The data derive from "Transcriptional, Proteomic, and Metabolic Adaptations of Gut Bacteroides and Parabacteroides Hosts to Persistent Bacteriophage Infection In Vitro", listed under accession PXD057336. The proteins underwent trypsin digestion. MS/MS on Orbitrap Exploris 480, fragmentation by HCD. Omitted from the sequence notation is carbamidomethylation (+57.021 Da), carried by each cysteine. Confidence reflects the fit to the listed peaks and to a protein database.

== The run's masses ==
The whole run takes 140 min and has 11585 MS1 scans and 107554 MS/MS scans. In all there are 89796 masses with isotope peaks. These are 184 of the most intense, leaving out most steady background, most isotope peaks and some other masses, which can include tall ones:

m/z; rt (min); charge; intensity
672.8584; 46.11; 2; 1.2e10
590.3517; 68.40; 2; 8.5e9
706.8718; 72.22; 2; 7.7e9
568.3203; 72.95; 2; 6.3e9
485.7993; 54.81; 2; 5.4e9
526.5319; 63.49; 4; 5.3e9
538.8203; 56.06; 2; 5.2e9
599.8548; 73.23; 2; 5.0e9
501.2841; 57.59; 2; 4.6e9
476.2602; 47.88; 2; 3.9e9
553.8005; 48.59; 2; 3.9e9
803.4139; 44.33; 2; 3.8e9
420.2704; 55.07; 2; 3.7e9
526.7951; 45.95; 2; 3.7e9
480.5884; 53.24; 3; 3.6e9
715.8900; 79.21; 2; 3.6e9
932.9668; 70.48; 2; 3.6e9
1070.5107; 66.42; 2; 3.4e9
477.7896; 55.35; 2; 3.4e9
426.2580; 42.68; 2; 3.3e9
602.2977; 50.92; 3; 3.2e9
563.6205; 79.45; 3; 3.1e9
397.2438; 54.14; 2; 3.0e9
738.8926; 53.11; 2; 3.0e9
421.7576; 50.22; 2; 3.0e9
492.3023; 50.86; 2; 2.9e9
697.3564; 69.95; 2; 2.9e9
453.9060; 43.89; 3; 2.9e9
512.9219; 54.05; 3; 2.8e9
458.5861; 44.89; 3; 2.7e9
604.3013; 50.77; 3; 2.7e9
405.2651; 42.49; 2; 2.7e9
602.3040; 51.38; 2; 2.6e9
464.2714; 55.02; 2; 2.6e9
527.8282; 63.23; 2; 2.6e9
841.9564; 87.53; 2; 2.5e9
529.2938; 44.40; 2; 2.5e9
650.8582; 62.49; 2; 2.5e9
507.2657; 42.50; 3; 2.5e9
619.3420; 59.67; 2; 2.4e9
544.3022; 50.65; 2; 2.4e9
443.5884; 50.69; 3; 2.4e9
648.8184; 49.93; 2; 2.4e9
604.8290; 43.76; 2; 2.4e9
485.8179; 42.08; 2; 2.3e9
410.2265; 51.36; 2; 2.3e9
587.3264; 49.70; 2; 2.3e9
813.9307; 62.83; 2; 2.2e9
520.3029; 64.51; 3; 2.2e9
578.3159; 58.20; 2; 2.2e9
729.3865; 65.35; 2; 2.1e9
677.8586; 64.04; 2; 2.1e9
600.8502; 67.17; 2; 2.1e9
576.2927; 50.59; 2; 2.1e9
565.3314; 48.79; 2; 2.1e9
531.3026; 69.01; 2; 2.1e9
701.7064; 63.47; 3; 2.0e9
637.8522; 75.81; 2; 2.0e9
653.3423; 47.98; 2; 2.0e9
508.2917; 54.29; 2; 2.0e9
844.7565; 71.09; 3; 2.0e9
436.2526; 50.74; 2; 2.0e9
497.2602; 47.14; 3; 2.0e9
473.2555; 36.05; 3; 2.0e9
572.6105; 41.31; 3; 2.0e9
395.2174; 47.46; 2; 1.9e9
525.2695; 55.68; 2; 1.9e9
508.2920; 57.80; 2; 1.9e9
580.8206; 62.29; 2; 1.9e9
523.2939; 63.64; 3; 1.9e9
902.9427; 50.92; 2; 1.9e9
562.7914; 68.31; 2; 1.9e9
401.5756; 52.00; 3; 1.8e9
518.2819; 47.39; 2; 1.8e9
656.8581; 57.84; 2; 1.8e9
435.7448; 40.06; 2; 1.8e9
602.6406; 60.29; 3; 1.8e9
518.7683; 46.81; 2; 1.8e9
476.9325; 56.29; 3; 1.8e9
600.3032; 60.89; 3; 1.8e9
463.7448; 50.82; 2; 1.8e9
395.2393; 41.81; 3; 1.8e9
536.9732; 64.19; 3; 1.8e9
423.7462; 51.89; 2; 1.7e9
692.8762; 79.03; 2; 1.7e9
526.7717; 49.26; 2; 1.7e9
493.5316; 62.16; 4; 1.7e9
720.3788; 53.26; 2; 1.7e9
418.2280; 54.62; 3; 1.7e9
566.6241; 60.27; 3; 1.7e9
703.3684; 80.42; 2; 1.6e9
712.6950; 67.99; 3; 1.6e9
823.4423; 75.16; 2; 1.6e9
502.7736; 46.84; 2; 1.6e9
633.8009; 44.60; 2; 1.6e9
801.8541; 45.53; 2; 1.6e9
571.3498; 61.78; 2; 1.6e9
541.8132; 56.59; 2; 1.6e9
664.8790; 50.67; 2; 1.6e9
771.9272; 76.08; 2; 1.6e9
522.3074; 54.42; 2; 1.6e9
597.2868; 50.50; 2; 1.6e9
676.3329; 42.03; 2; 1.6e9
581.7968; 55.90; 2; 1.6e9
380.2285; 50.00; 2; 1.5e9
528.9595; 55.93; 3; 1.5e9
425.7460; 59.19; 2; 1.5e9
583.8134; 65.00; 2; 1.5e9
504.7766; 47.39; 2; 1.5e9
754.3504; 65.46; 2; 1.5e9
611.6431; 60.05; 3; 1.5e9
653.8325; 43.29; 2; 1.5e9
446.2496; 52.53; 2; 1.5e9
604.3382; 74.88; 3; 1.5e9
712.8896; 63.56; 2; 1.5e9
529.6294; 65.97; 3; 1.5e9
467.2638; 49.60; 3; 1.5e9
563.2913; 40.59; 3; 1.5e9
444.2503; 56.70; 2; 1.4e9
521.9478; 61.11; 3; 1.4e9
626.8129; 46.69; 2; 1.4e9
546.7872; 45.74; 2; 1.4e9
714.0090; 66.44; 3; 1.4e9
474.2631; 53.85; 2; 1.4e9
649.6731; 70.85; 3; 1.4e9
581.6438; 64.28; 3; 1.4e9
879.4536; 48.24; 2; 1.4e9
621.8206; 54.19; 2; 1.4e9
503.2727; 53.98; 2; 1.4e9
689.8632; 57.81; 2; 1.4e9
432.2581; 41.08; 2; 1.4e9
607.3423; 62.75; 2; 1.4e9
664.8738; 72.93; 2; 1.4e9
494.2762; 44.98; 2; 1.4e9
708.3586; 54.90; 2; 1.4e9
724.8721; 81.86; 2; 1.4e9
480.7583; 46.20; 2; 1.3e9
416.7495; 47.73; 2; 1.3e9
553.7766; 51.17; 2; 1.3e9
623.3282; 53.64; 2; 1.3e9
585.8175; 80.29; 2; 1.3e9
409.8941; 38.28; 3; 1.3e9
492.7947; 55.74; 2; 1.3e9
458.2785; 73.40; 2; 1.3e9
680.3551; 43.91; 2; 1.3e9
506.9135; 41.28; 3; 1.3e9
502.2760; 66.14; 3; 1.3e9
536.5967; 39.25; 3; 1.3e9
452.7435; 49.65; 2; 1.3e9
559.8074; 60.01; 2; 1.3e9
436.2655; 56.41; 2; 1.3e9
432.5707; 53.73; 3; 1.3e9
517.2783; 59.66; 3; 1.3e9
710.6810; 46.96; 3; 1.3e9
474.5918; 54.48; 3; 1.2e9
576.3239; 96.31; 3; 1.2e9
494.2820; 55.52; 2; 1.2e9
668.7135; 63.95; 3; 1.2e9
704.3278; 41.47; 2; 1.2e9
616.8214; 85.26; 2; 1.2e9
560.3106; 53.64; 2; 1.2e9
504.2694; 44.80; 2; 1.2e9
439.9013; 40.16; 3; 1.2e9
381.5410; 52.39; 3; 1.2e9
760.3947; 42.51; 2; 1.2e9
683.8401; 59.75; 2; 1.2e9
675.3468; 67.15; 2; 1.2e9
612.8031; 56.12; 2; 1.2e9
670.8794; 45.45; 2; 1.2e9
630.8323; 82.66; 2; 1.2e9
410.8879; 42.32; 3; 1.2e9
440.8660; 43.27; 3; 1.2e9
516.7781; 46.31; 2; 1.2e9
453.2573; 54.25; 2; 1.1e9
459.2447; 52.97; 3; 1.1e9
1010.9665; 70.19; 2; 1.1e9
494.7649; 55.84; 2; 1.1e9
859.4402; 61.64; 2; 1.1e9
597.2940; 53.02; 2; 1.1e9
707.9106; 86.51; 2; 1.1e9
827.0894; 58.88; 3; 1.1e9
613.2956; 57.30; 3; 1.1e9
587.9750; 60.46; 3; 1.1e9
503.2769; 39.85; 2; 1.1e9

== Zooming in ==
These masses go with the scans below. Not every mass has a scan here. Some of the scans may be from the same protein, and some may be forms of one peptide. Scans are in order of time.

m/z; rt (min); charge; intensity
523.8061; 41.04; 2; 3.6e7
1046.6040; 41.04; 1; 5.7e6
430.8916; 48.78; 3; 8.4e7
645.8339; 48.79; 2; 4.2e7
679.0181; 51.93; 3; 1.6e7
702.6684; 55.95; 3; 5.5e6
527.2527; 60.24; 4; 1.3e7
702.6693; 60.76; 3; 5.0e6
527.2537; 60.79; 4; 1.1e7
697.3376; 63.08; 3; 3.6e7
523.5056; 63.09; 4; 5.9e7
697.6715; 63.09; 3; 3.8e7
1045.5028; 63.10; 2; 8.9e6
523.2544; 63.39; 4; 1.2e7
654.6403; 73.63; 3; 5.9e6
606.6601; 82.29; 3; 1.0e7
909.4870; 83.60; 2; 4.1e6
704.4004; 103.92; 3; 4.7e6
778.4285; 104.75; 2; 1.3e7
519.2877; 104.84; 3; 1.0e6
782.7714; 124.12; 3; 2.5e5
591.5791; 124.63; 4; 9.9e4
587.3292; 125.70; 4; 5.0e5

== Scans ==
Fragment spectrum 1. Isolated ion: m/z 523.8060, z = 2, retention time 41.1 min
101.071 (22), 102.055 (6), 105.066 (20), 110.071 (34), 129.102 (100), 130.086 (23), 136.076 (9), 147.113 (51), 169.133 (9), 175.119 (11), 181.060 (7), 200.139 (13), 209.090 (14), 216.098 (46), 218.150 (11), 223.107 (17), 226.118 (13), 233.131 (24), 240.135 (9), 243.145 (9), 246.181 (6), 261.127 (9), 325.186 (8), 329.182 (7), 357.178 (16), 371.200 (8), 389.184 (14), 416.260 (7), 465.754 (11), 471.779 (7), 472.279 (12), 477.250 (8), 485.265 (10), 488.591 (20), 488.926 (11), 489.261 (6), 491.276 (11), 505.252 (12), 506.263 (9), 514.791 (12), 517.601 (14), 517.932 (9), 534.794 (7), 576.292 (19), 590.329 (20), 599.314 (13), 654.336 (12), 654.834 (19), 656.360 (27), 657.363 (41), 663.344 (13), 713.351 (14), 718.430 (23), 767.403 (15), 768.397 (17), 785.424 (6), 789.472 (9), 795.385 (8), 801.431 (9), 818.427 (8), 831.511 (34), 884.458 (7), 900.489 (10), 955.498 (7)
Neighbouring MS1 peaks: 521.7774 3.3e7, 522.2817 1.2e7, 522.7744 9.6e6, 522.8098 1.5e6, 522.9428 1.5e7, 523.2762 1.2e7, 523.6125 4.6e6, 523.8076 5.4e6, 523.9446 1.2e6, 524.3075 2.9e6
Rank 1: SQLKICAVK, confident
Annotated peaks: 129.102 -> y1-H2O, 147.113 -> y1, 216.098 -> b2, 831.511 -> y7, 130.086 -> y1-NH3, 718.430 -> y6, 101.071 -> imm Q, 590.329 -> y5, 900.489 -> b8, 801.431 -> b7, 477.250 -> y4, 329.182 -> b3, 416.260 -> y7++, 471.779 -> y8-NH3++, 246.181 -> y2

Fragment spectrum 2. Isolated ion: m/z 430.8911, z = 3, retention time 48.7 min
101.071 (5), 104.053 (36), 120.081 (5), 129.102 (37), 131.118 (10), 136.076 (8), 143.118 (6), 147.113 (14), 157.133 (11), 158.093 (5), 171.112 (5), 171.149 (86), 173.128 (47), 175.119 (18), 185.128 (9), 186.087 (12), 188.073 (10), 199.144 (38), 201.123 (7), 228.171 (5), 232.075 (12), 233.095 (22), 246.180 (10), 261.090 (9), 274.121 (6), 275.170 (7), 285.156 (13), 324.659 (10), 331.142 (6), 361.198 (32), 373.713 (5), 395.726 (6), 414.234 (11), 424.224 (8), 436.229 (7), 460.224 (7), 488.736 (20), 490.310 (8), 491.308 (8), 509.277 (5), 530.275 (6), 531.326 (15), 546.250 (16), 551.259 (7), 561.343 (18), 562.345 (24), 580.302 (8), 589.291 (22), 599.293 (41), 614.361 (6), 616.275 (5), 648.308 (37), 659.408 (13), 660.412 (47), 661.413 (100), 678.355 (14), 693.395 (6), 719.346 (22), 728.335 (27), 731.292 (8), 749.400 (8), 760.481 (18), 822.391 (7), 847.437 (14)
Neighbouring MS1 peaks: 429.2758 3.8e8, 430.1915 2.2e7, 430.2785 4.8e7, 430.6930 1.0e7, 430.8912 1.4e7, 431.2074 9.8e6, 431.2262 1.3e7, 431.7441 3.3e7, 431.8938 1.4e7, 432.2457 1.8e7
Rank 1: ICAVKAPGFGDR, fairly confident
Annotated peaks: 648.308 -> y6, 719.346 -> y7, 589.291 -> y11++, 175.119 -> y1, 847.437 -> y8, 324.659 -> y6++, 424.224 -> y8++, 551.259 -> y5, 274.121 -> b2, 120.081 -> imm F, 509.277 -> y10++, 158.093 -> y1-NH3

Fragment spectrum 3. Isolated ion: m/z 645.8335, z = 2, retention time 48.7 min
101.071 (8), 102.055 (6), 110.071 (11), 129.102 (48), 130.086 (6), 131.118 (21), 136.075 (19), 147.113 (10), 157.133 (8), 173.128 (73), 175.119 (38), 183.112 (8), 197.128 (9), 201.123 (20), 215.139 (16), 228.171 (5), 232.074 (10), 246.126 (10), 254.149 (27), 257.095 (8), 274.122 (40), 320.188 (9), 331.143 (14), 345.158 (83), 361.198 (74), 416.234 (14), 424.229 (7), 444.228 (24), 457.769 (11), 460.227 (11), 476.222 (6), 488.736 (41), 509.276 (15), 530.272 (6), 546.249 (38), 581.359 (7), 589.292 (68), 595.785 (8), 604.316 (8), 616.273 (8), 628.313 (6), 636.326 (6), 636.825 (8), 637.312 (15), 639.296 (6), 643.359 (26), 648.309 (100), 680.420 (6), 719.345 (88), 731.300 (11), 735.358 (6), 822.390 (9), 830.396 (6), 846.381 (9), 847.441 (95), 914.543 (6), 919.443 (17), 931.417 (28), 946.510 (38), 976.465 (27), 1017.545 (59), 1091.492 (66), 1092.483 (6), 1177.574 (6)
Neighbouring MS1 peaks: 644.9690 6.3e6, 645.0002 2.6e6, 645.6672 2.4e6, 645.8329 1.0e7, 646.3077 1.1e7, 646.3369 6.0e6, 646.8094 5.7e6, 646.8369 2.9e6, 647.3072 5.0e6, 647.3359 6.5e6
The same neutral mass as scan 2, at another charge and at about the same time. The peaks in common include scan 2's b2, y1, y6, y7, y8, y8++, y10++ and y11++.
Rank 1: ICAVKAPGFGDR, confident
Annotated peaks: 648.309 -> y6, 847.441 -> y8, 719.345 -> y7, 345.158 -> b3, 589.292 -> y11++, 1017.545 -> y10, 274.122 -> b2, 946.510 -> y9, 175.119 -> y1, 643.359 -> b6, 444.228 -> b4, 509.276 -> y10++, 416.234 -> a4, 331.143 -> int. CAV, 232.074 -> int. CA, 246.126 -> a2, 636.825 -> precursor-H2O++, 424.229 -> y8++, 1177.574 -> y11, 476.222 -> y4-H2O, 228.171 -> int. VK

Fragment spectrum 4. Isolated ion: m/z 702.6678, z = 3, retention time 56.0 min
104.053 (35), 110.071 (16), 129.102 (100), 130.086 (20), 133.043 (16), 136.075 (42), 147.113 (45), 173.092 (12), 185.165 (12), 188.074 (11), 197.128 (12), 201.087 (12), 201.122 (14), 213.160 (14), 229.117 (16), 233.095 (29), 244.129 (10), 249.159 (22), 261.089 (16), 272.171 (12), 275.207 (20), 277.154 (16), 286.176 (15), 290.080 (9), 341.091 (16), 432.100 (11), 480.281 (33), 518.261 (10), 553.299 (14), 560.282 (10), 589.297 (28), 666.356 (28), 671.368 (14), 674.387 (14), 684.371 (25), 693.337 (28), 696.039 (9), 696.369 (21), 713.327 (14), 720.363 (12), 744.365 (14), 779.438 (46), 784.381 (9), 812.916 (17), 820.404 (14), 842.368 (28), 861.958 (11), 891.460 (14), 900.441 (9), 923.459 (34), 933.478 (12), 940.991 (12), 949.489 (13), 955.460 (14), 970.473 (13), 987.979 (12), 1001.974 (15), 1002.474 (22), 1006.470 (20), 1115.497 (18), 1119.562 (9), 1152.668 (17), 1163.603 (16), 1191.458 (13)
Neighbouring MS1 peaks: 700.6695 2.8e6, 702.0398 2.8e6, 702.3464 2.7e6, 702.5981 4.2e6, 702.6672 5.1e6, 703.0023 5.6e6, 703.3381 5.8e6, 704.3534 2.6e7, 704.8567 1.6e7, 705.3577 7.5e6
Rank 1: MECEM(+15.99)EKPYILIYDKK, fairly confident
Annotated peaks: 129.102 -> y1-H2O, 147.113 -> y1, 136.075 -> imm Y, 104.053 -> imm M, 923.459 -> y14++, 233.095 -> a2, 275.207 -> y2, 130.086 -> y1-NH3, 1152.668 -> y9, 277.154 -> y4++, 261.089 -> b2, 133.043 -> imm C(cam), 553.299 -> y4, 891.460 -> y14-CH4SO++, 987.979 -> y15++, 518.261 -> int. EKPY

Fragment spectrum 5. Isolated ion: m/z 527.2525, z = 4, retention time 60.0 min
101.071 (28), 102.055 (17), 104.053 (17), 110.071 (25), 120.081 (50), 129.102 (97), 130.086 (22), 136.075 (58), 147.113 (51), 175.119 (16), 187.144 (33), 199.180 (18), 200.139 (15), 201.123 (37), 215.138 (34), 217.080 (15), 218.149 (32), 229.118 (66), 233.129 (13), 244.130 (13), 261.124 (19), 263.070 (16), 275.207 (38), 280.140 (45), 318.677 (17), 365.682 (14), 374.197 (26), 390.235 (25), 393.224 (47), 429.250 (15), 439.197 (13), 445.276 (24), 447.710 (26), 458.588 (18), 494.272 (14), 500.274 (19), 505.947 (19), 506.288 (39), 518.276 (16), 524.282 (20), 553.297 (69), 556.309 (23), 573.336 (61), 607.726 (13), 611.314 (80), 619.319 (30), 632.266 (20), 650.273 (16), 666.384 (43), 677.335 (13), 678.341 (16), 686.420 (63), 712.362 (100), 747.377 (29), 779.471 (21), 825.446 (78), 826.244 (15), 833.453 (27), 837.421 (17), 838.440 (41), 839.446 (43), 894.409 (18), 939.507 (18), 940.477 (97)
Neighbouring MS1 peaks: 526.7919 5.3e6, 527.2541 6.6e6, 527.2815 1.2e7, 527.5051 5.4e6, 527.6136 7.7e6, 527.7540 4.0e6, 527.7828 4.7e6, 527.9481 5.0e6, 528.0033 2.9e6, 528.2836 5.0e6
The same neutral mass as scan 4, at another charge, but 4 min later. Shared peaks include that scan's y1, y2 and y4.
Rank 1: MECEM(+15.99)EKPYILIYDKK, tentative / M(+15.99)ECEMEKPYILIYDKK, tentative
Localization is not certain.
Annotated peaks under the best match: 129.102 -> y1-H2O, 553.297 -> y4, 136.075 -> imm Y, 147.113 -> y1, 666.384 -> y5, 275.207 -> y2, 390.235 -> y3, 130.086 -> y1-NH3, 779.471 -> y6, 102.055 -> imm E, 104.053 -> imm M, 826.244 -> b6, 607.726 -> b9++
Likely co-fragmented peptide: AAHLPEQM(+15.99)IQNIAK, 3+, precursor 527.28. Ions: 218.149 -> y2, 280.140 -> b3, 393.224 -> b4, 445.276 -> y4, 573.336 -> y5, 619.319 -> b6, 686.420 -> y6, 747.377 -> b7, 833.453 -> y7, 894.409 -> b8

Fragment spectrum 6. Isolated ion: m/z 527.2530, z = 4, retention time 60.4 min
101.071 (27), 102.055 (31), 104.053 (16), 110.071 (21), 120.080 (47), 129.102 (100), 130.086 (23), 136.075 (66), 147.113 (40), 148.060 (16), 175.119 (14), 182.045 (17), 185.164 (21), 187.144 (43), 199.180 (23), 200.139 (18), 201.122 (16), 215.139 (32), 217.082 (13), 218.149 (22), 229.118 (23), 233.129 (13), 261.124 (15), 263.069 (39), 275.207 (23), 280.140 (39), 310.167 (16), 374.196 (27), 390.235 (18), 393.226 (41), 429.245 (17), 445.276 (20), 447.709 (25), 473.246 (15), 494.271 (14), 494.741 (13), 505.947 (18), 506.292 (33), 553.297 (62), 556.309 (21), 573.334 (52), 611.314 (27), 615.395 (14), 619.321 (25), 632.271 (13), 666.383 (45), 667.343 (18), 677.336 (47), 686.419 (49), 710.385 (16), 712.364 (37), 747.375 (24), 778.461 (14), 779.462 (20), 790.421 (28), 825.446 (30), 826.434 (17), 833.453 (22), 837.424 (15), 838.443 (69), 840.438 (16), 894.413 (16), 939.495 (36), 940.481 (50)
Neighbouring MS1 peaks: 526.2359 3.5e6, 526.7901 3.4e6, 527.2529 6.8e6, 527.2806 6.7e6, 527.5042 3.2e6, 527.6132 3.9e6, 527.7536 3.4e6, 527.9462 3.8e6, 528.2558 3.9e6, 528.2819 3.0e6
The same neutral mass as scan 4, in a different charge state, but 4 min later. The peaks in common include that scan's y1, y2 and y4.
Rank 1: MECEM(+15.99)EKPYILIYDKK, tentative / M(+15.99)ECEMEKPYILIYDKK, doubtful
Localization is not certain.
Annotated peaks under the best match: 129.102 -> y1-H2O, 136.075 -> imm Y, 553.297 -> y4, 666.383 -> y5, 147.113 -> y1, 102.055 -> imm E, 130.086 -> y1-NH3, 275.207 -> y2, 779.462 -> y6, 390.235 -> y3, 104.053 -> imm M
Likely co-fragmented peptide: AAHLPEQM(+15.99)IQNIAK, 3+, precursor 527.28. Ions: 218.149 -> y2, 280.140 -> b3, 393.226 -> b4, 445.276 -> y4, 573.334 -> y5, 619.321 -> b6, 686.419 -> y6, 747.375 -> b7, 833.453 -> y7, 894.413 -> b8

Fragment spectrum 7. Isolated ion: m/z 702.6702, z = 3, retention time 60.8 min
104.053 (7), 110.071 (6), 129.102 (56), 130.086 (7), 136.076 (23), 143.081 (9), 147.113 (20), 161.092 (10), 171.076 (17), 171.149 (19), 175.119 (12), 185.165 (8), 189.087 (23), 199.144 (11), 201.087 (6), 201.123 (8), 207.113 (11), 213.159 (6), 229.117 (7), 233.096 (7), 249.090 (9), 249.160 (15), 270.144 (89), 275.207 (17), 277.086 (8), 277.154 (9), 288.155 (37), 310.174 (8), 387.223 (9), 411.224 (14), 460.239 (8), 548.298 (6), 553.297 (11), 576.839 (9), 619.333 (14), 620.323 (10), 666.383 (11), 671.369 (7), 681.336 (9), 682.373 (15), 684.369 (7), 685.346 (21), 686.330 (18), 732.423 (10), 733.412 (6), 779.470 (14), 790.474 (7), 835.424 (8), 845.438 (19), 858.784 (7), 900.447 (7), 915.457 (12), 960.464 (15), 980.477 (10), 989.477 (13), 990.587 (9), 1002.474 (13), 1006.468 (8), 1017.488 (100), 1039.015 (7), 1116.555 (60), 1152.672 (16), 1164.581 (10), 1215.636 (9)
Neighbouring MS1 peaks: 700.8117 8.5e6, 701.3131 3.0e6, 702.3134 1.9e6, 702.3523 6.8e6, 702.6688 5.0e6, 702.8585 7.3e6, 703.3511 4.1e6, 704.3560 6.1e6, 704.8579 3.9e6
Same precursor as scan 4, but 5 min later. A modification may sit on another residue here, which would move the fragments between the two sites. Recurring here: scan 4's y1, y2, y4, y4++ and y9.
Rank 1: M(+15.99)ECEMEKPYILIYDKK, fairly confident
Annotated peaks: 129.102 -> y1-H2O, 136.076 -> imm Y, 147.113 -> y1, 275.207 -> y2, 1152.672 -> y9, 779.470 -> y6, 915.457 -> y14++, 666.383 -> y5, 553.297 -> y4, 576.839 -> y9++, 681.336 -> precursor-CH4SO+++, 277.154 -> y4++, 249.090 -> a2, 277.086 -> b2, 130.086 -> y1-NH3, 104.053 -> imm M

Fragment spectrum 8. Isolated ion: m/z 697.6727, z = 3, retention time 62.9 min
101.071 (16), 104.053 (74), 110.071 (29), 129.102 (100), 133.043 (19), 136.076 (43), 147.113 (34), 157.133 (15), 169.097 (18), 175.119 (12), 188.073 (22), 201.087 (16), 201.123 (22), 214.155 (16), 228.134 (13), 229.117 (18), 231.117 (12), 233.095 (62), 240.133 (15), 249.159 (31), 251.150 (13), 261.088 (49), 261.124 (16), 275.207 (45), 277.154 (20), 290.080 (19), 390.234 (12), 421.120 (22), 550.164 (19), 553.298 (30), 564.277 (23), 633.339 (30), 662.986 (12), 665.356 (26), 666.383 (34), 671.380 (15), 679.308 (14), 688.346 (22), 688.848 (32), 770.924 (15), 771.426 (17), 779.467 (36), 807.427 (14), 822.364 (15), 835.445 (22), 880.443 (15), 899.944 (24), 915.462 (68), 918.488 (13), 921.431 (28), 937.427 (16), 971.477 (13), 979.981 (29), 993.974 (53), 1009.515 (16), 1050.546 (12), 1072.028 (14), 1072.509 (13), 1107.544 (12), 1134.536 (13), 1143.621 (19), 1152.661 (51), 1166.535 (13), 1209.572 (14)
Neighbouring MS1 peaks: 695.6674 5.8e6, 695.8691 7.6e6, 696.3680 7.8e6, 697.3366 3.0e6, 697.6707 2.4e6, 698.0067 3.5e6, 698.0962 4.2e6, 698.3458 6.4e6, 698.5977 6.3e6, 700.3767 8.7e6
Rank 1: MECEMEKPYILIYDKK as its M+1 isotope, confident
Annotated peaks: 129.102 -> y1-H2O, 104.053 -> imm M, 915.462 -> y14++, 233.095 -> a2, 1152.661 -> y9, 261.088 -> b2, 275.207 -> y2, 136.076 -> imm Y, 779.467 -> y6, 147.113 -> y1, 666.383 -> y5, 553.298 -> y4, 979.981 -> y15++, 421.120 -> b3, 835.445 -> y13++, 277.154 -> y4++, 133.043 -> imm C(cam), 290.080 -> int. EC, 550.164 -> b4, 771.426 -> y12++ iso1, 261.124 -> int. PY, 770.924 -> y12++, 971.477 -> y15-NH3++, 390.234 -> y3

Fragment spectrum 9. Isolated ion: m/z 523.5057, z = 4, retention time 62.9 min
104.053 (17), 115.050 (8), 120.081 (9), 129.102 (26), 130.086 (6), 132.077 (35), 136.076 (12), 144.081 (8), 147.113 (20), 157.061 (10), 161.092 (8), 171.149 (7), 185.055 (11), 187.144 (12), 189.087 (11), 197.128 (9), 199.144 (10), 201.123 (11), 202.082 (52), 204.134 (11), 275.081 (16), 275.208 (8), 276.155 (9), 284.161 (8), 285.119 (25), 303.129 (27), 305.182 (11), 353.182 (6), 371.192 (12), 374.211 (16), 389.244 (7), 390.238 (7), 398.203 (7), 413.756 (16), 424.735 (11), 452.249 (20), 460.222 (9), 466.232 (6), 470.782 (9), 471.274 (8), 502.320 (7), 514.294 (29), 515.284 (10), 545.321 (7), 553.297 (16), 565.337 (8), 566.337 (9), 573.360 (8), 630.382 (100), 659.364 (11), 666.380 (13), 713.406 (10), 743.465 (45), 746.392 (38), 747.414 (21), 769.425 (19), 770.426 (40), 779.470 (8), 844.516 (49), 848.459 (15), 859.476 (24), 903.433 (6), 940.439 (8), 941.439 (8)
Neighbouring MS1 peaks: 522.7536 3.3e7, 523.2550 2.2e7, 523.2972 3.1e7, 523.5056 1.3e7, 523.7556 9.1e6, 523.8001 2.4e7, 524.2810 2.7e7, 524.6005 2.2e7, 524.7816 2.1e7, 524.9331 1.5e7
Rank 1: MECEMEKPYILIYDKK as its M+1 isotope, fairly confident
Annotated peaks: 129.102 -> y1-H2O, 147.113 -> y1, 104.053 -> imm M, 553.297 -> y4, 666.380 -> y5, 136.076 -> imm Y, 275.208 -> y2, 779.470 -> y6, 390.238 -> y3, 130.086 -> y1-NH3

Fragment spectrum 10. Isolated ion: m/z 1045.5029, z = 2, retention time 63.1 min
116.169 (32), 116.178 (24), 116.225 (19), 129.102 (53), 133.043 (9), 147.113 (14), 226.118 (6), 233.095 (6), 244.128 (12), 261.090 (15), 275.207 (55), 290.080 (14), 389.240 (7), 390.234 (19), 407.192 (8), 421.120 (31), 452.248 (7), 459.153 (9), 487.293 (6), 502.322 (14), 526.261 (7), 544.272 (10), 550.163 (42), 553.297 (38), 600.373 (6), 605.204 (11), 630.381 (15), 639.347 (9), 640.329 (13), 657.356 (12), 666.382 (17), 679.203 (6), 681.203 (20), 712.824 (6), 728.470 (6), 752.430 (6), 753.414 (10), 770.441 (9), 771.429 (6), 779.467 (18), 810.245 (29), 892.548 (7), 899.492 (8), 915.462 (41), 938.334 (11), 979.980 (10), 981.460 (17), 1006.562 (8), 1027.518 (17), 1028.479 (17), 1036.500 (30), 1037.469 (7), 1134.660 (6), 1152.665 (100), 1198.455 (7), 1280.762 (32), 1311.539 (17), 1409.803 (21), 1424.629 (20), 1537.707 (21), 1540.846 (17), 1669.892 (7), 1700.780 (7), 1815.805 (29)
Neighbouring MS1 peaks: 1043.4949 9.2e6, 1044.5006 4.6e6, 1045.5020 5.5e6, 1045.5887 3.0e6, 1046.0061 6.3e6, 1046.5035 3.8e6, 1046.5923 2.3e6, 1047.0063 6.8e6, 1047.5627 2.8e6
Compared with scan 4, the neutral mass is about 15.99 Da lighter. Recurring here: scan 4's b2, y1, y2, y4 and y9. Moved by the same mass, divided by the ion's charge: scan 4's y14++ to 915.462, y15++ to 979.980.
Rank 1: MECEMEKPYILIYDKK, confident
Annotated peaks: 1152.665 -> y9, 275.207 -> y2, 129.102 -> y1-H2O, 550.163 -> b4, 915.462 -> y14++, 553.297 -> y4, 1280.762 -> y10, 421.120 -> b3, 1036.500 -> precursor-H2O++, 810.245 -> b6, 1815.805 -> b14, 1409.803 -> y11, 1537.707 -> b12, 1424.629 -> b11, 681.203 -> b5, 390.234 -> y3, 779.467 -> y6, 666.382 -> y5, 1311.539 -> b10, 1540.846 -> y12, 261.090 -> b2, 147.113 -> y1, 290.080 -> int. EC, 244.128 -> int. DK, 938.334 -> b7, 979.980 -> y15++, 133.043 -> imm C(cam), 407.192 -> int. YDK, 1669.892 -> y13, 892.548 -> y7, 1700.780 -> b13, 1198.455 -> b9, 233.095 -> a2, 1134.660 -> y9-H2O, 487.293 -> int. PYIL, 600.373 -> int. PYILI

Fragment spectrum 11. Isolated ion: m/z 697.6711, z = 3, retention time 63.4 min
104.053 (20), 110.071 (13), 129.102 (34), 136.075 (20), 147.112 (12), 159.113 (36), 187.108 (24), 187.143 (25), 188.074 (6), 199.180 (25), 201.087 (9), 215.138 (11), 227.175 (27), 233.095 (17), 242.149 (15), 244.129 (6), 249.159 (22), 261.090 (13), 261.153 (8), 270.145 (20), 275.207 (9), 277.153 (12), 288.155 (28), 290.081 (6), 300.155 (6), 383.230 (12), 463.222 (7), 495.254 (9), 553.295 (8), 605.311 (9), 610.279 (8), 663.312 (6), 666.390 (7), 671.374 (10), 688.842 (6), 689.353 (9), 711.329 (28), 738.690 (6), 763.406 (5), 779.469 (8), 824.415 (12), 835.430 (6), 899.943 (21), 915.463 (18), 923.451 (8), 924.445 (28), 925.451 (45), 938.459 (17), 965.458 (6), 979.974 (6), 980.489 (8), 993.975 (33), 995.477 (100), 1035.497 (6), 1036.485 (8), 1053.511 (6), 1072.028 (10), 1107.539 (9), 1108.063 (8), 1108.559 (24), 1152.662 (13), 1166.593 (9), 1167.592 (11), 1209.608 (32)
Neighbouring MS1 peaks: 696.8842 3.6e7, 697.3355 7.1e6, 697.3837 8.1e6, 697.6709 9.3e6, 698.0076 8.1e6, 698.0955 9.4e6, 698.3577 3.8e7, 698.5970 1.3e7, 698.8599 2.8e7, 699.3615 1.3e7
Rank 1: MECEMEKPYILIYDKK as its M+1 isotope, confident
Annotated peaks: 129.102 -> y1-H2O, 187.108 -> y3-NH3++, 104.053 -> imm M, 136.075 -> imm Y, 915.463 -> y14++, 233.095 -> a2, 261.090 -> b2, 1152.662 -> y9, 147.112 -> y1, 277.153 -> y4++, 275.207 -> y2, 779.469 -> y6, 553.295 -> y4, 666.390 -> y5, 979.974 -> y15++

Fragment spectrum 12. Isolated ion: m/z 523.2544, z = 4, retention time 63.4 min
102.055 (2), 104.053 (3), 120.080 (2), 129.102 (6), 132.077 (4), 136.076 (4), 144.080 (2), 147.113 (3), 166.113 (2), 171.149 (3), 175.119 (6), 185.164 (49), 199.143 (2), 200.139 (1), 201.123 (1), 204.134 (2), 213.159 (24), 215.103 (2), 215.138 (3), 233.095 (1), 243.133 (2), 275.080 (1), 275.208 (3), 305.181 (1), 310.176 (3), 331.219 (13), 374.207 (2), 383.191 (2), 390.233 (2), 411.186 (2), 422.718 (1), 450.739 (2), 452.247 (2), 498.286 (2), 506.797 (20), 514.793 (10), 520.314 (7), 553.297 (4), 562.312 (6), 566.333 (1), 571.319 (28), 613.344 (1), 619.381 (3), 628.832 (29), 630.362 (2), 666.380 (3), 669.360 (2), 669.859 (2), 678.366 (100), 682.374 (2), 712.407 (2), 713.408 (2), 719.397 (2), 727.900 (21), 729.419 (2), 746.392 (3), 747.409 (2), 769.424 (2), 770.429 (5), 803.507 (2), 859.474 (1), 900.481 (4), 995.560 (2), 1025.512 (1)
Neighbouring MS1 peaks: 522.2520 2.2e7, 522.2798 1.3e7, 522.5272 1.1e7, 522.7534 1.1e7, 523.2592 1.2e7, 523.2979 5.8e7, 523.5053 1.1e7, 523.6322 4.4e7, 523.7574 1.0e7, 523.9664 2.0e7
The same neutral mass as scan 10, in a different charge state and at about the same time. The peaks in common include that scan's y1, y2, y3, y4 and y5.
Rank 1: MECEMEKPYILIYDKK, fairly confident
Annotated peaks: 129.102 -> y1-H2O, 553.297 -> y4, 136.076 -> imm Y, 104.053 -> imm M, 147.113 -> y1, 666.380 -> y5, 275.208 -> y2, 102.055 -> imm E, 390.233 -> y3, 233.095 -> a2

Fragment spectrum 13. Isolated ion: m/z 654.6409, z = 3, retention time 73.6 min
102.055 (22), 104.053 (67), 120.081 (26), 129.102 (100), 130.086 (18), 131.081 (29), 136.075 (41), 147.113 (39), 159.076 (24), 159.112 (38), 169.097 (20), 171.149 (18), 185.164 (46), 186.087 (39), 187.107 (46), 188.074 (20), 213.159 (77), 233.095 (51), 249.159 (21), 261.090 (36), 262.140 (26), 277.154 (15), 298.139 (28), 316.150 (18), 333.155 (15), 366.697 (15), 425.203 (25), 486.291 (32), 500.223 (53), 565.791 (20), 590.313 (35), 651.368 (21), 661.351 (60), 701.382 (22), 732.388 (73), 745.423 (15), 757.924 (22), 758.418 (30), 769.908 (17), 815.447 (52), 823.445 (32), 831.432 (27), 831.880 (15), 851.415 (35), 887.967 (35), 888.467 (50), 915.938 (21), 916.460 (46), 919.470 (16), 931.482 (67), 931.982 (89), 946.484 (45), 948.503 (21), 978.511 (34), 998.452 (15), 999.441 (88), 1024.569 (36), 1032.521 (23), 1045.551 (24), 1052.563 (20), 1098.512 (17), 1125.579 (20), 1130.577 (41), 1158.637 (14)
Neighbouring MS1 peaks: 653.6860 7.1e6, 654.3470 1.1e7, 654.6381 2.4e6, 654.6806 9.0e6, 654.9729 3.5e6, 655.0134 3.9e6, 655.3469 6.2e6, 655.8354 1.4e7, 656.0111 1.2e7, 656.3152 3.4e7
Against scan 12, this peptide measures about 128.09 Da lighter. The peaks in common include that scan's y1. Shifted by that mass: scan 12's y3 to 262.140 (y2 here), y4 to 425.203 (y3 here).
Rank 1: MECEMEKPYILIYDK, confident
Annotated peaks: 129.102 -> y1-H2O, 104.053 -> imm M, 233.095 -> a2, 136.075 -> imm Y, 147.113 -> y1, 1024.569 -> y8, 261.090 -> b2, 851.415 -> y13++, 262.140 -> y2, 425.203 -> y3, 102.055 -> imm E, 651.368 -> y5, 915.938 -> y14++, 130.086 -> y1-NH3
Likely co-fragmented peptide: VSEMIDKLVDVAAAEKDK, 3+, precursor 654.34. Ions: 187.107 -> b2, 316.150 -> b3, 590.313 -> y5, 661.351 -> y6, 732.388 -> y7, 946.484 -> y9, 1045.551 -> y10, 1130.577 -> b10, 1158.637 -> y11

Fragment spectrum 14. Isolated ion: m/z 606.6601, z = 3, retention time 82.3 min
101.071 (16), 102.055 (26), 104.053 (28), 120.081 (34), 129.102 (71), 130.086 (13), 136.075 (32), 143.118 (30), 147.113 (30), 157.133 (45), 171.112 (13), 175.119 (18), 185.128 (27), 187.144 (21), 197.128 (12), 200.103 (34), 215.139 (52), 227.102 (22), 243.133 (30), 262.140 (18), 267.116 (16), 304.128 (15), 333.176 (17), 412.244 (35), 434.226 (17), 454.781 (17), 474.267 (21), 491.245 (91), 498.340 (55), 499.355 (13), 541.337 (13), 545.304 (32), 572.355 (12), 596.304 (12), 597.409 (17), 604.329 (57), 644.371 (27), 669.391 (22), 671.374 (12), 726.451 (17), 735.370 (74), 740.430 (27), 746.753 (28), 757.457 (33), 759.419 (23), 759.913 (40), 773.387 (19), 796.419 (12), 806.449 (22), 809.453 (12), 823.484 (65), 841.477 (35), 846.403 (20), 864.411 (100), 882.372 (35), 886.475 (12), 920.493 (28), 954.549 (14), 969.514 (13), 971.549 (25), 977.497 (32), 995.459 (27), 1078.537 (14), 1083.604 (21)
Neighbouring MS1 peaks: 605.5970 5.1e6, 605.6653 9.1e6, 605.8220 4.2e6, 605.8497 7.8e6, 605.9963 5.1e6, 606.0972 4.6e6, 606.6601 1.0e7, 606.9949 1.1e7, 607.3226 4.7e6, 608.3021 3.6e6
Rank 1: GLKLEQATIEMLGTADK, confident
Annotated peaks: 864.411 -> y8, 491.245 -> y5, 735.370 -> y7, 129.102 -> y1-H2O, 604.329 -> y6, 841.477 -> b8, 977.497 -> y9, 143.118 -> a2, 147.113 -> y1, 104.053 -> imm M, 740.430 -> b7, 102.055 -> imm E, 669.391 -> b6, 1083.604 -> b10, 846.403 -> y8-H2O, 262.140 -> y2, 434.226 -> y4, 333.176 -> y3, 101.071 -> imm Q, 1078.537 -> y10, 171.112 -> b2, 541.337 -> b5, 130.086 -> y1-NH3
Likely co-fragmented peptide: EIDVLVAGIER, 2+, precursor 607.35. Ions: 175.119 -> y1, 243.133 -> b2, 474.267 -> y4, 545.304 -> y5, 644.371 -> y6, 757.457 -> y7, 971.549 -> y9

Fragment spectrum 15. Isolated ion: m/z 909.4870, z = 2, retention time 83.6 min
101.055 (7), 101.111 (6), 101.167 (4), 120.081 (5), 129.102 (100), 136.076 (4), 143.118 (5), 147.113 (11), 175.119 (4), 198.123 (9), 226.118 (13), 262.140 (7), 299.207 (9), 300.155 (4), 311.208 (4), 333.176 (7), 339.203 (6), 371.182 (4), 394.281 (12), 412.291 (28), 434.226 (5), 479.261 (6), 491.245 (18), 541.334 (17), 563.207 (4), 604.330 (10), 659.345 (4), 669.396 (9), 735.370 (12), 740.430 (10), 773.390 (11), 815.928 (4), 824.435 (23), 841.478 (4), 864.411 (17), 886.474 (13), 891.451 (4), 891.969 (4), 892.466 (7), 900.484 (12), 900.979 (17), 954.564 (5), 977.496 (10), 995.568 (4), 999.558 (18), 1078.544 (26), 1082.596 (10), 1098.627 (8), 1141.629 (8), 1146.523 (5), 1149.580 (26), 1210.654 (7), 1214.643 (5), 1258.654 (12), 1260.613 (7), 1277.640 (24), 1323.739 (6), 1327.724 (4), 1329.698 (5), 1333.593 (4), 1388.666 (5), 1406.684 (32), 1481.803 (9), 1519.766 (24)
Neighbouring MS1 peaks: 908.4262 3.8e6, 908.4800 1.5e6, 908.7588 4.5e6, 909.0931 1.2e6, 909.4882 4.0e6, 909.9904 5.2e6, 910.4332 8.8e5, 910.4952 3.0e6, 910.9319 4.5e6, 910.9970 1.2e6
Same neutral mass as scan 14, at another charge. The peaks in common include that scan's y3, y4, y5, y6, y7, y8, y9 and y10.
Rank 1: GLKLEQATIEMLGTADK, confident
Annotated peaks: 129.102 -> y1-H2O, 1406.684 -> y13, 412.291 -> b4, 1078.544 -> y10, 1149.580 -> y11, 1277.640 -> y12, 1519.766 -> y14, 824.435 -> y15++, 491.245 -> y5, 900.979 -> precursor-NH3++, 541.334 -> b5, 864.411 -> y8, 900.484 -> precursor-H2O++, 394.281 -> b4-H2O, 735.370 -> y7, 147.113 -> y1, 977.496 -> y9, 604.330 -> y6, 740.430 -> b7, 299.207 -> b3, 669.396 -> b6, 333.176 -> y3, 262.140 -> y2, 1260.613 -> y12-NH3, 954.564 -> b9, 434.226 -> y4, 143.118 -> a2, 1388.666 -> y13-H2O, 1214.643 -> b11, 1327.724 -> b12, 841.478 -> b8, 815.928 -> y15-NH3++

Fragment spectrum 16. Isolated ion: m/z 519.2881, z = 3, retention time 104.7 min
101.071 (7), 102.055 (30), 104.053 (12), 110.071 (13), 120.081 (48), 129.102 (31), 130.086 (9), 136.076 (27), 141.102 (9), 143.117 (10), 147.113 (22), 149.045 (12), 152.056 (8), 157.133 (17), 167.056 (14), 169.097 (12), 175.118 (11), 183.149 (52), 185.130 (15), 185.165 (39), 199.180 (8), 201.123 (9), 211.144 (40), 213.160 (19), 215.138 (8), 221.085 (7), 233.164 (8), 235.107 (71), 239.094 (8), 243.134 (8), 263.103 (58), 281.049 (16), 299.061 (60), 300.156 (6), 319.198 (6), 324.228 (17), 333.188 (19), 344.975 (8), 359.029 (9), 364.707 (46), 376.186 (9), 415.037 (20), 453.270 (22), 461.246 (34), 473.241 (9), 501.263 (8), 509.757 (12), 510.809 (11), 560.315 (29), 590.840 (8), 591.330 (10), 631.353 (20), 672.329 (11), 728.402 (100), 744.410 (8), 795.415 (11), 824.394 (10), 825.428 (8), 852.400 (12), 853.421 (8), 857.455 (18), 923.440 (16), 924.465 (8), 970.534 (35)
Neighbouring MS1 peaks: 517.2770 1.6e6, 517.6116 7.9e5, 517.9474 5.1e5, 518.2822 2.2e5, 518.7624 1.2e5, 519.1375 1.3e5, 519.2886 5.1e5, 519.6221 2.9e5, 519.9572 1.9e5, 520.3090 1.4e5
Rank 1: DFLPILEPAVQTGR, confident
Annotated peaks: 728.402 -> y7, 235.107 -> a2, 263.103 -> b2, 183.149 -> int. LP-CO, 120.081 -> imm F, 364.707 -> y7++, 211.144 -> int. LP, 970.534 -> y9, 461.246 -> y4, 102.055 -> imm E, 560.315 -> y5, 453.270 -> int. PILE, 631.353 -> y6, 333.188 -> y3, 857.455 -> y8, 324.228 -> int. LPI, 169.097 -> int. PA, 175.118 -> y1, 141.102 -> int. PA-CO, 473.241 -> b4, 376.186 -> b3, 243.134 -> int. LE, 215.138 -> int. LE-CO, 590.840 -> y11++, 101.071 -> imm Q

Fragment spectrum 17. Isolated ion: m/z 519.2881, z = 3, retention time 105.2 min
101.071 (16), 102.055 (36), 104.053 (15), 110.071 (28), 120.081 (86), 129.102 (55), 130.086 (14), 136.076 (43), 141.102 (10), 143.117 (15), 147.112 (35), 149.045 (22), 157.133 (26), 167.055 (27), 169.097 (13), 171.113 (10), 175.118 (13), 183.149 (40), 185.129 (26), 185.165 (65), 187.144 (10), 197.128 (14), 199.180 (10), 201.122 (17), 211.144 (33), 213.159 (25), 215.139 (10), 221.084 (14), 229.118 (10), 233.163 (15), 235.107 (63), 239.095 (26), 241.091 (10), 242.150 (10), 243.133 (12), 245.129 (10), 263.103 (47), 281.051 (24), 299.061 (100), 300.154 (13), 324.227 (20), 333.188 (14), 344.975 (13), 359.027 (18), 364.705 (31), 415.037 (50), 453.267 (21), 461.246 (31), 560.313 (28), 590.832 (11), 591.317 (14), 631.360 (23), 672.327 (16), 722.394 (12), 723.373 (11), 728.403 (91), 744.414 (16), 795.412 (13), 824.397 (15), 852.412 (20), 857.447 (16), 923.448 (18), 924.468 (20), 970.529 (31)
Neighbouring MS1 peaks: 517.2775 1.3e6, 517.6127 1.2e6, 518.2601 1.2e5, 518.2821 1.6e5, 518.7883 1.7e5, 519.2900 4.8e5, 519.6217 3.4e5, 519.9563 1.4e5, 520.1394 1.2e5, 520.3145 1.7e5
Same precursor as scan 16 and at about the same time. Recurring here: scan 16's y3, y4, y5, y7, y7++, y8, y9 and y11++.
Rank 1: DFLPILEPAVQTGR, confident
Annotated peaks: 728.403 -> y7, 120.081 -> imm F, 235.107 -> a2, 263.103 -> b2, 102.055 -> imm E, 461.246 -> y4, 970.529 -> y9, 364.705 -> y7++, 560.313 -> y5, 453.267 -> int. PILE, 324.227 -> int. LPI, 857.447 -> y8, 101.071 -> imm Q, 333.188 -> y3, 175.118 -> y1, 590.832 -> y11++

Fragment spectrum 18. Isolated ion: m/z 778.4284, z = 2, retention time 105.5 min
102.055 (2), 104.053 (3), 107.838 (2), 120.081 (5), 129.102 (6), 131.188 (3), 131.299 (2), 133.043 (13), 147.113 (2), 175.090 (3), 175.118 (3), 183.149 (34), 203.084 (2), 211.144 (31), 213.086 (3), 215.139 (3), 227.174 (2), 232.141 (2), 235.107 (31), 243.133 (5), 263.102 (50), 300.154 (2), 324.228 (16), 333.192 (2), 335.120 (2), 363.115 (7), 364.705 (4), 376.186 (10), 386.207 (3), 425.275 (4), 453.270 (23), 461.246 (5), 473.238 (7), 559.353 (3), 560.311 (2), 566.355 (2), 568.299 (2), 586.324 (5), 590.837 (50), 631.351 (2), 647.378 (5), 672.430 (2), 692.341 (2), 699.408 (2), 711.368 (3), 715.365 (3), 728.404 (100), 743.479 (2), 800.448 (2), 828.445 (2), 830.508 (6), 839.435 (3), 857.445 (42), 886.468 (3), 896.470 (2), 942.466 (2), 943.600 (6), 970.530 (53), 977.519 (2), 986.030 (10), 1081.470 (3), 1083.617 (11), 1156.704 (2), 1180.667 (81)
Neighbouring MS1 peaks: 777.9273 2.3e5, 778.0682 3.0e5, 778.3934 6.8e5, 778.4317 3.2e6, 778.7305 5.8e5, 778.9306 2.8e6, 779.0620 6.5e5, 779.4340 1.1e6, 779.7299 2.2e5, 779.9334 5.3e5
Same neutral mass as scan 16, in a different charge state. The peaks in common include scan 16's y4, y5, y6, y7, y7++, y8, y9 and y11++.
Rank 1: DFLPILEPAVQTGR, confident
Annotated peaks: 728.404 -> y7, 1180.667 -> y11, 970.530 -> y9, 590.837 -> y11++, 263.102 -> b2, 857.445 -> y8, 183.149 -> int. LP-CO, 211.144 -> int. LP, 235.107 -> a2, 453.270 -> int. PILE, 324.228 -> int. LPI, 1083.617 -> y10, 376.186 -> b3, 473.238 -> b4, 243.133 -> int. LE, 647.378 -> y12++, 461.246 -> y4, 586.324 -> b5, 120.081 -> imm F, 364.705 -> y7++, 215.139 -> int. LE-CO, 175.118 -> y1, 839.435 -> y8-H2O, 828.445 -> b7, 699.408 -> b6, 800.448 -> a7, 102.055 -> imm E, 631.351 -> y6, 232.141 -> y2, 560.311 -> y5, 227.174 -> int. IL

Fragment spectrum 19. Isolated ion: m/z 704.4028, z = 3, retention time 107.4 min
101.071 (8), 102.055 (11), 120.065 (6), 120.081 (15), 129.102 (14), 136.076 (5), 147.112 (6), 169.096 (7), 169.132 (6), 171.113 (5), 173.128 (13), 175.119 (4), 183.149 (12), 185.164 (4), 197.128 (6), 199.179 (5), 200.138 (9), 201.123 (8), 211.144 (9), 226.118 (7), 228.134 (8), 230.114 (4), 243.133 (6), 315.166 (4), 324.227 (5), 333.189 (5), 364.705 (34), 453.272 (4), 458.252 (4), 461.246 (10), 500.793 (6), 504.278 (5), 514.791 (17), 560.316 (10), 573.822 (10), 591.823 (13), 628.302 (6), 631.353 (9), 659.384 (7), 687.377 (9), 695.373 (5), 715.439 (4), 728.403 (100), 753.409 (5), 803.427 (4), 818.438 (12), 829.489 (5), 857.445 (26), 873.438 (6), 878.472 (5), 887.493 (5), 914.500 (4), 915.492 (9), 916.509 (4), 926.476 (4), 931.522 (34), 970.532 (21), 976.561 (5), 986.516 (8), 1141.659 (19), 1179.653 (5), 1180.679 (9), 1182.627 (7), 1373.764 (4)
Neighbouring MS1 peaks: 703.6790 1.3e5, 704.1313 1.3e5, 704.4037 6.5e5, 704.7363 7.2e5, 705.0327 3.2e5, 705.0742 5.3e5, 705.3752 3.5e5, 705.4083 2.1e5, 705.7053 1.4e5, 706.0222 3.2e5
Against scan 16, the neutral mass is about 555.34 Da heavier. Shared peaks include scan 16's y3, y4, y5, y6, y7, y7++, y8 and y9. Shifted by that mass: that scan's b2 to 818.438 (b7 here), b3 to 931.522 (b8 here).
Rank 1: ISNLKDFLPILEPAVQTGR, confident
Annotated peaks: 728.403 -> y7, 931.522 -> b8, 364.705 -> y7++, 857.445 -> y8, 970.532 -> y9, 1141.659 -> b10, 514.791 -> b9++, 120.081 -> imm F, 173.128 -> a2, 183.149 -> int. LP-CO, 818.438 -> b7, 102.055 -> imm E, 560.316 -> y5, 461.246 -> y4, 211.144 -> int. LP, 200.138 -> int. NL-CO, 631.353 -> y6, 101.071 -> imm Q, 201.123 -> b2, 228.134 -> int. NL, 169.096 -> int. PA, 243.133 -> int. LE, 324.227 -> int. LPI, 333.189 -> y3, 171.113 -> int. AV, 504.278 -> int. LKDF, 453.272 -> int. PILE, 230.114 -> int. QT, 175.119 -> y1, 315.166 -> b3, 914.500 -> b8-NH3

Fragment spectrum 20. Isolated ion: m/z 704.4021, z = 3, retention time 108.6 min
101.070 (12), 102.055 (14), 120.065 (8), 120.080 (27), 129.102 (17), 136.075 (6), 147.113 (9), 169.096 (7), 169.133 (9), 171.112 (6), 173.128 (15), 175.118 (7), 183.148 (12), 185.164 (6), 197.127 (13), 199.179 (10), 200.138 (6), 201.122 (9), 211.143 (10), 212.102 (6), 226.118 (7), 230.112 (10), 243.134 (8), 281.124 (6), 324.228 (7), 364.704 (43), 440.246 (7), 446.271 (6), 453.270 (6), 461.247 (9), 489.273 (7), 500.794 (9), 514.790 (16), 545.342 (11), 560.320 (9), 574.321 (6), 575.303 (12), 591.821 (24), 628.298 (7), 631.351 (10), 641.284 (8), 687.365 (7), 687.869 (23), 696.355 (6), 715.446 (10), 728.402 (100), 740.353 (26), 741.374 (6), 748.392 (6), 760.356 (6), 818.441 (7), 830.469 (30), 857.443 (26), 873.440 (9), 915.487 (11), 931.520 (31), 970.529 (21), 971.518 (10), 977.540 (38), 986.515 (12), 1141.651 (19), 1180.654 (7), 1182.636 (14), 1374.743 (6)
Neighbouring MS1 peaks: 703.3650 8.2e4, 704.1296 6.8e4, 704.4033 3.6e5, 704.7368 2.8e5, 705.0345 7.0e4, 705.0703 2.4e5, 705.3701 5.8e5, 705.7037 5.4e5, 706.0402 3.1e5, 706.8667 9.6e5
Same precursor as scan 19. Recurring here: scan 19's y1, y4, y5, y6, y7, y7++, y8 and y9.
Rank 1: ISNLKDFLPILEPAVQTGR, confident
Annotated peaks: 728.402 -> y7, 364.704 -> y7++, 931.520 -> b8, 120.080 -> imm F, 857.443 -> y8, 970.529 -> y9, 1141.651 -> b10, 514.790 -> b9++, 173.128 -> a2, 102.055 -> imm E, 183.148 -> int. LP-CO, 101.070 -> imm Q, 211.143 -> int. LP, 631.351 -> y6, 230.112 -> int. QT, 201.122 -> b2, 461.247 -> y4, 560.320 -> y5, 243.134 -> int. LE, 1180.654 -> y11, 169.096 -> int. PA, 818.441 -> b7, 175.118 -> y1, 324.228 -> int. LPI, 453.270 -> int. PILE, 212.102 -> int. QT-H2O, 171.112 -> int. AV

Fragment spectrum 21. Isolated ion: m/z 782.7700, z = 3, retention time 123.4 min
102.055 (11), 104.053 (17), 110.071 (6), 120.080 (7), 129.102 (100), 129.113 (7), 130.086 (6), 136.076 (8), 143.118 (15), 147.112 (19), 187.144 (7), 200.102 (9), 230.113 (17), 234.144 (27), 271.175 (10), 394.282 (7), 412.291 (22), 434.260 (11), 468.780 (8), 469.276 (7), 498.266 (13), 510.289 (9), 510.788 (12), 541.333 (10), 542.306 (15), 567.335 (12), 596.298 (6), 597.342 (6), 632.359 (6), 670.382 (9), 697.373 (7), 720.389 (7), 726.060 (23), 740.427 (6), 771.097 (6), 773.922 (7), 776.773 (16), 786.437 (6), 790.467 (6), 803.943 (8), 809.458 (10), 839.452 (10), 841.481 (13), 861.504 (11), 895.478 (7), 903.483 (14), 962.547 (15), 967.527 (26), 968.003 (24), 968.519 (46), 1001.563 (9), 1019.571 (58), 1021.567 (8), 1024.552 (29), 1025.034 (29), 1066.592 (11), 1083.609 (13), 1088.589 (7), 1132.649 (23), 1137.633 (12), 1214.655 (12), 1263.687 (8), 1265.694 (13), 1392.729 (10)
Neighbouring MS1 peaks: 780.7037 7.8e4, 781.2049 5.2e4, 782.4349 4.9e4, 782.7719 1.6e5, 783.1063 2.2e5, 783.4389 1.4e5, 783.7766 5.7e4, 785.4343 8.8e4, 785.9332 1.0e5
Against scan 15, the neutral mass is about 528.33 Da heavier. Recurring here: that scan's b4, b5, b7, b8, b11 and y1. Moved by the same mass: scan 15's y2 to 790.467 (y7 here), y3 to 861.504 (y8 here), y4 to 962.547 (y9 here), y5 to 1019.571 (y10 here), y6 to 1132.649 (y11 here).
Rank 1: GLKLEQATIEMLGTADKITVSK, confident
Annotated peaks: 129.102 -> y1-H2O, 1019.571 -> y10, 1024.552 -> y19++, 234.144 -> y2, 968.003 -> y18++, 1132.649 -> y11, 412.291 -> b4, 147.112 -> y1, 104.053 -> imm M, 230.113 -> int. GTA, 776.773 -> precursor-H2O+++, 962.547 -> y9, 143.118 -> a2, 542.306 -> b10++, 903.483 -> y17++, 841.481 -> b8, 1083.609 -> b10, 1214.655 -> b11, 434.260 -> y4, 1066.592 -> b10-NH3, 861.504 -> y8, 102.055 -> imm E, 271.175 -> b5++, 541.333 -> b5, 839.452 -> y16++, 1392.729 -> y13, 200.102 -> int. QA, 1001.563 -> y10-H2O, 510.289 -> y10++, 803.943 -> y15++, 468.780 -> b9-H2O++, 1263.687 -> y12, 1088.589 -> y20++, 469.276 -> b9-NH3++, 394.282 -> b4-H2O, 632.359 -> y12++, 790.467 -> y7, 740.427 -> b7, 130.086 -> y1-NH3

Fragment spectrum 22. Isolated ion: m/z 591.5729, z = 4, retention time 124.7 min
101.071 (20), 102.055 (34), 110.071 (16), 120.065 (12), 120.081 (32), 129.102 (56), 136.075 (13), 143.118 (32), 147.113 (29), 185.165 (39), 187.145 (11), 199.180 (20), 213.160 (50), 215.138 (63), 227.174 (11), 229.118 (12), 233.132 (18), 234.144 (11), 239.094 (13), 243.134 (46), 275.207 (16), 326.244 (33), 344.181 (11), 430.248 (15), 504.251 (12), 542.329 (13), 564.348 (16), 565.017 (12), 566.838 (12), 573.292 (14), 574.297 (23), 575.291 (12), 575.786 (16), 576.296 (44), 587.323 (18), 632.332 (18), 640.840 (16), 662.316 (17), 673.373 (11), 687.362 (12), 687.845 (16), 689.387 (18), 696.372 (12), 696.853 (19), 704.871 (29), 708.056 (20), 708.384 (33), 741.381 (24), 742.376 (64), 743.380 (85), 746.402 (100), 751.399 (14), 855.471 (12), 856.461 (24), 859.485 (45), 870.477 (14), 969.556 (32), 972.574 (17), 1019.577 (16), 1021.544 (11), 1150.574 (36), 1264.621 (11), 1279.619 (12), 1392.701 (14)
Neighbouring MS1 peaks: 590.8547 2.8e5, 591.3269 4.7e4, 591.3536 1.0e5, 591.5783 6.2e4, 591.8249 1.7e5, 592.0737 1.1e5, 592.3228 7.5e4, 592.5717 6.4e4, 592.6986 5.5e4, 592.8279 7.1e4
Rank 1: GLKLEQ(+0.98)ATIEM(+15.99)LGTADKITVSK, doubtful / GLKLEQATIEM(+15.99)LGTADKITVSK as its M+1 isotope, doubtful
The extra dalton could be deamidation or an isotope peak.
Annotated peaks under the best match: 743.380 -> b14-NH3++, 129.102 -> y1-H2O, 102.055 -> imm E, 143.118 -> a2, 704.871 -> y13++, 147.113 -> y1, 587.323 -> precursor-NH3++++, 1019.577 -> y10, 566.838 -> y11++, 234.144 -> y2

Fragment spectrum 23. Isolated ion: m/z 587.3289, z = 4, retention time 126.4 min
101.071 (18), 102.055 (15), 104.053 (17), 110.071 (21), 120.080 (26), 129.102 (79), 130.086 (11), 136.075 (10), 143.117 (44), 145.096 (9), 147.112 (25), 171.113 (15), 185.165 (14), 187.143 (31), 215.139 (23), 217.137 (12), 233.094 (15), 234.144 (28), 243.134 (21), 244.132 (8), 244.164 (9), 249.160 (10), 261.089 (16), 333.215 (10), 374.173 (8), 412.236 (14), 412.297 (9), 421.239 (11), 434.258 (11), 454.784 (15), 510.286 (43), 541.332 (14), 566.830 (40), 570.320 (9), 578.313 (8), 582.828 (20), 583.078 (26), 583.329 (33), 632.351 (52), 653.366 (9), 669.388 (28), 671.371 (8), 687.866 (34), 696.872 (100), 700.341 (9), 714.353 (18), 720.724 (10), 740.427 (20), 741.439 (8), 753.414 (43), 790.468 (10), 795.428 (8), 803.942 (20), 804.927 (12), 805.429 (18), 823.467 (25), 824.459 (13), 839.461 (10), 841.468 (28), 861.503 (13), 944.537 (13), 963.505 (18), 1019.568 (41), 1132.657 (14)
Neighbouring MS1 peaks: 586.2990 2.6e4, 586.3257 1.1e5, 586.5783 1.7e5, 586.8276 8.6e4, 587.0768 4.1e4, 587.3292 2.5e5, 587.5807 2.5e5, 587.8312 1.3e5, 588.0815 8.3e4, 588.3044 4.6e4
The same neutral mass as scan 21, in a different charge state, but 3 min later. The peaks in common include that scan's y7, y8, y10, y10++, y11, y12++, y15++ and y16++.
Rank 1: GLKLEQATIEMLGTADKITVSK, confident
Annotated peaks: 696.872 -> y13++, 129.102 -> y1-H2O, 632.351 -> y12++, 143.117 -> a2, 753.414 -> y14++, 510.286 -> y10++, 1019.568 -> y10, 566.830 -> y11++, 687.866 -> y13-H2O++, 583.329 -> precursor-NH3++++ iso1, 187.143 -> int. TI-CO, 669.388 -> b6, 841.468 -> b8, 234.144 -> y2, 583.078 -> precursor-NH3++++, 823.467 -> b8-H2O, 147.112 -> y1, 215.139 -> int. TI, 243.134 -> int. LE, 582.828 -> precursor-H2O++++, 740.427 -> b7, 803.942 -> y15++, 101.071 -> imm Q, 104.053 -> imm M, 261.089 -> int. EM, 233.094 -> int. EM-CO, 171.113 -> b2, 102.055 -> imm E, 412.236 -> b8-H2O++, 1132.657 -> y11, 541.332 -> b5, 824.459 -> b8-NH3, 944.537 -> y9-H2O, 861.503 -> y8, 421.239 -> b8++, 130.086 -> y1-NH3, 434.258 -> y4, 790.468 -> y7, 333.215 -> y3, 839.461 -> y16++, 412.297 -> b4, 374.173 -> int. IEM, 795.428 -> y15-NH3++

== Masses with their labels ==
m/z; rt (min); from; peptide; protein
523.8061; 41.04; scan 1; SQLKICAVK; groL
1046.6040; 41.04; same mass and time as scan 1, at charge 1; SQLKICAVK; groL
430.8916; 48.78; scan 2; ICAVKAPGFGDR; groL
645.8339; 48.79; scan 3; ICAVKAPGFGDR; groL
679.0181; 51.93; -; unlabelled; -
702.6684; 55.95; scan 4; MECEM(+15.99)EKPYILIYDKK; groL
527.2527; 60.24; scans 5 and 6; MECEM(+15.99)EKPYILIYDKK (site uncertain); groL
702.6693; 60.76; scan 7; M(+15.99)ECEMEKPYILIYDKK; groL
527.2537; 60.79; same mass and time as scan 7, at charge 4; M(+15.99)ECEMEKPYILIYDKK; groL
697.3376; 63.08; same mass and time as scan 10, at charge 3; MECEMEKPYILIYDKK; groL
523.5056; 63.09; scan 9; MECEMEKPYILIYDKK as its M+1 isotope; groL
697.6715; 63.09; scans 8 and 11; MECEMEKPYILIYDKK as its M+1 isotope; groL
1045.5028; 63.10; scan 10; MECEMEKPYILIYDKK; groL
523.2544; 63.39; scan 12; MECEMEKPYILIYDKK; groL
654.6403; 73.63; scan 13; MECEMEKPYILIYDK; groL
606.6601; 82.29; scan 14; GLKLEQATIEMLGTADK; groL
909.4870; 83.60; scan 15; GLKLEQATIEMLGTADK; groL
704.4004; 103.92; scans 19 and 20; ISNLKDFLPILEPAVQTGR; groL
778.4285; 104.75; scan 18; DFLPILEPAVQTGR; groL
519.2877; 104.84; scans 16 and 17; DFLPILEPAVQTGR; groL
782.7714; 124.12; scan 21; GLKLEQATIEMLGTADKITVSK; groL
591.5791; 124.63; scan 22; GLKLEQ(+0.98)ATIEM(+15.99)LGTADKITVSK (only a guess); groL, if the peptide is right
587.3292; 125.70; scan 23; GLKLEQATIEMLGTADKITVSK; groL

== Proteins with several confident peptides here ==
- Scans 1, 2, 3, 4, 5, 6, 7, 8, 9, 10, 11, 12, 13, 14, 15, 16, 17, 18, 19, 20, 21 and 23: 8 peptides of Chaperonin GroEL (groL, A0A139LU47, Bacteroides intestinalis). These scans cover residues 211-245, 269-284 and 306-327 of its 545 residues. Scan 22 may belong here too.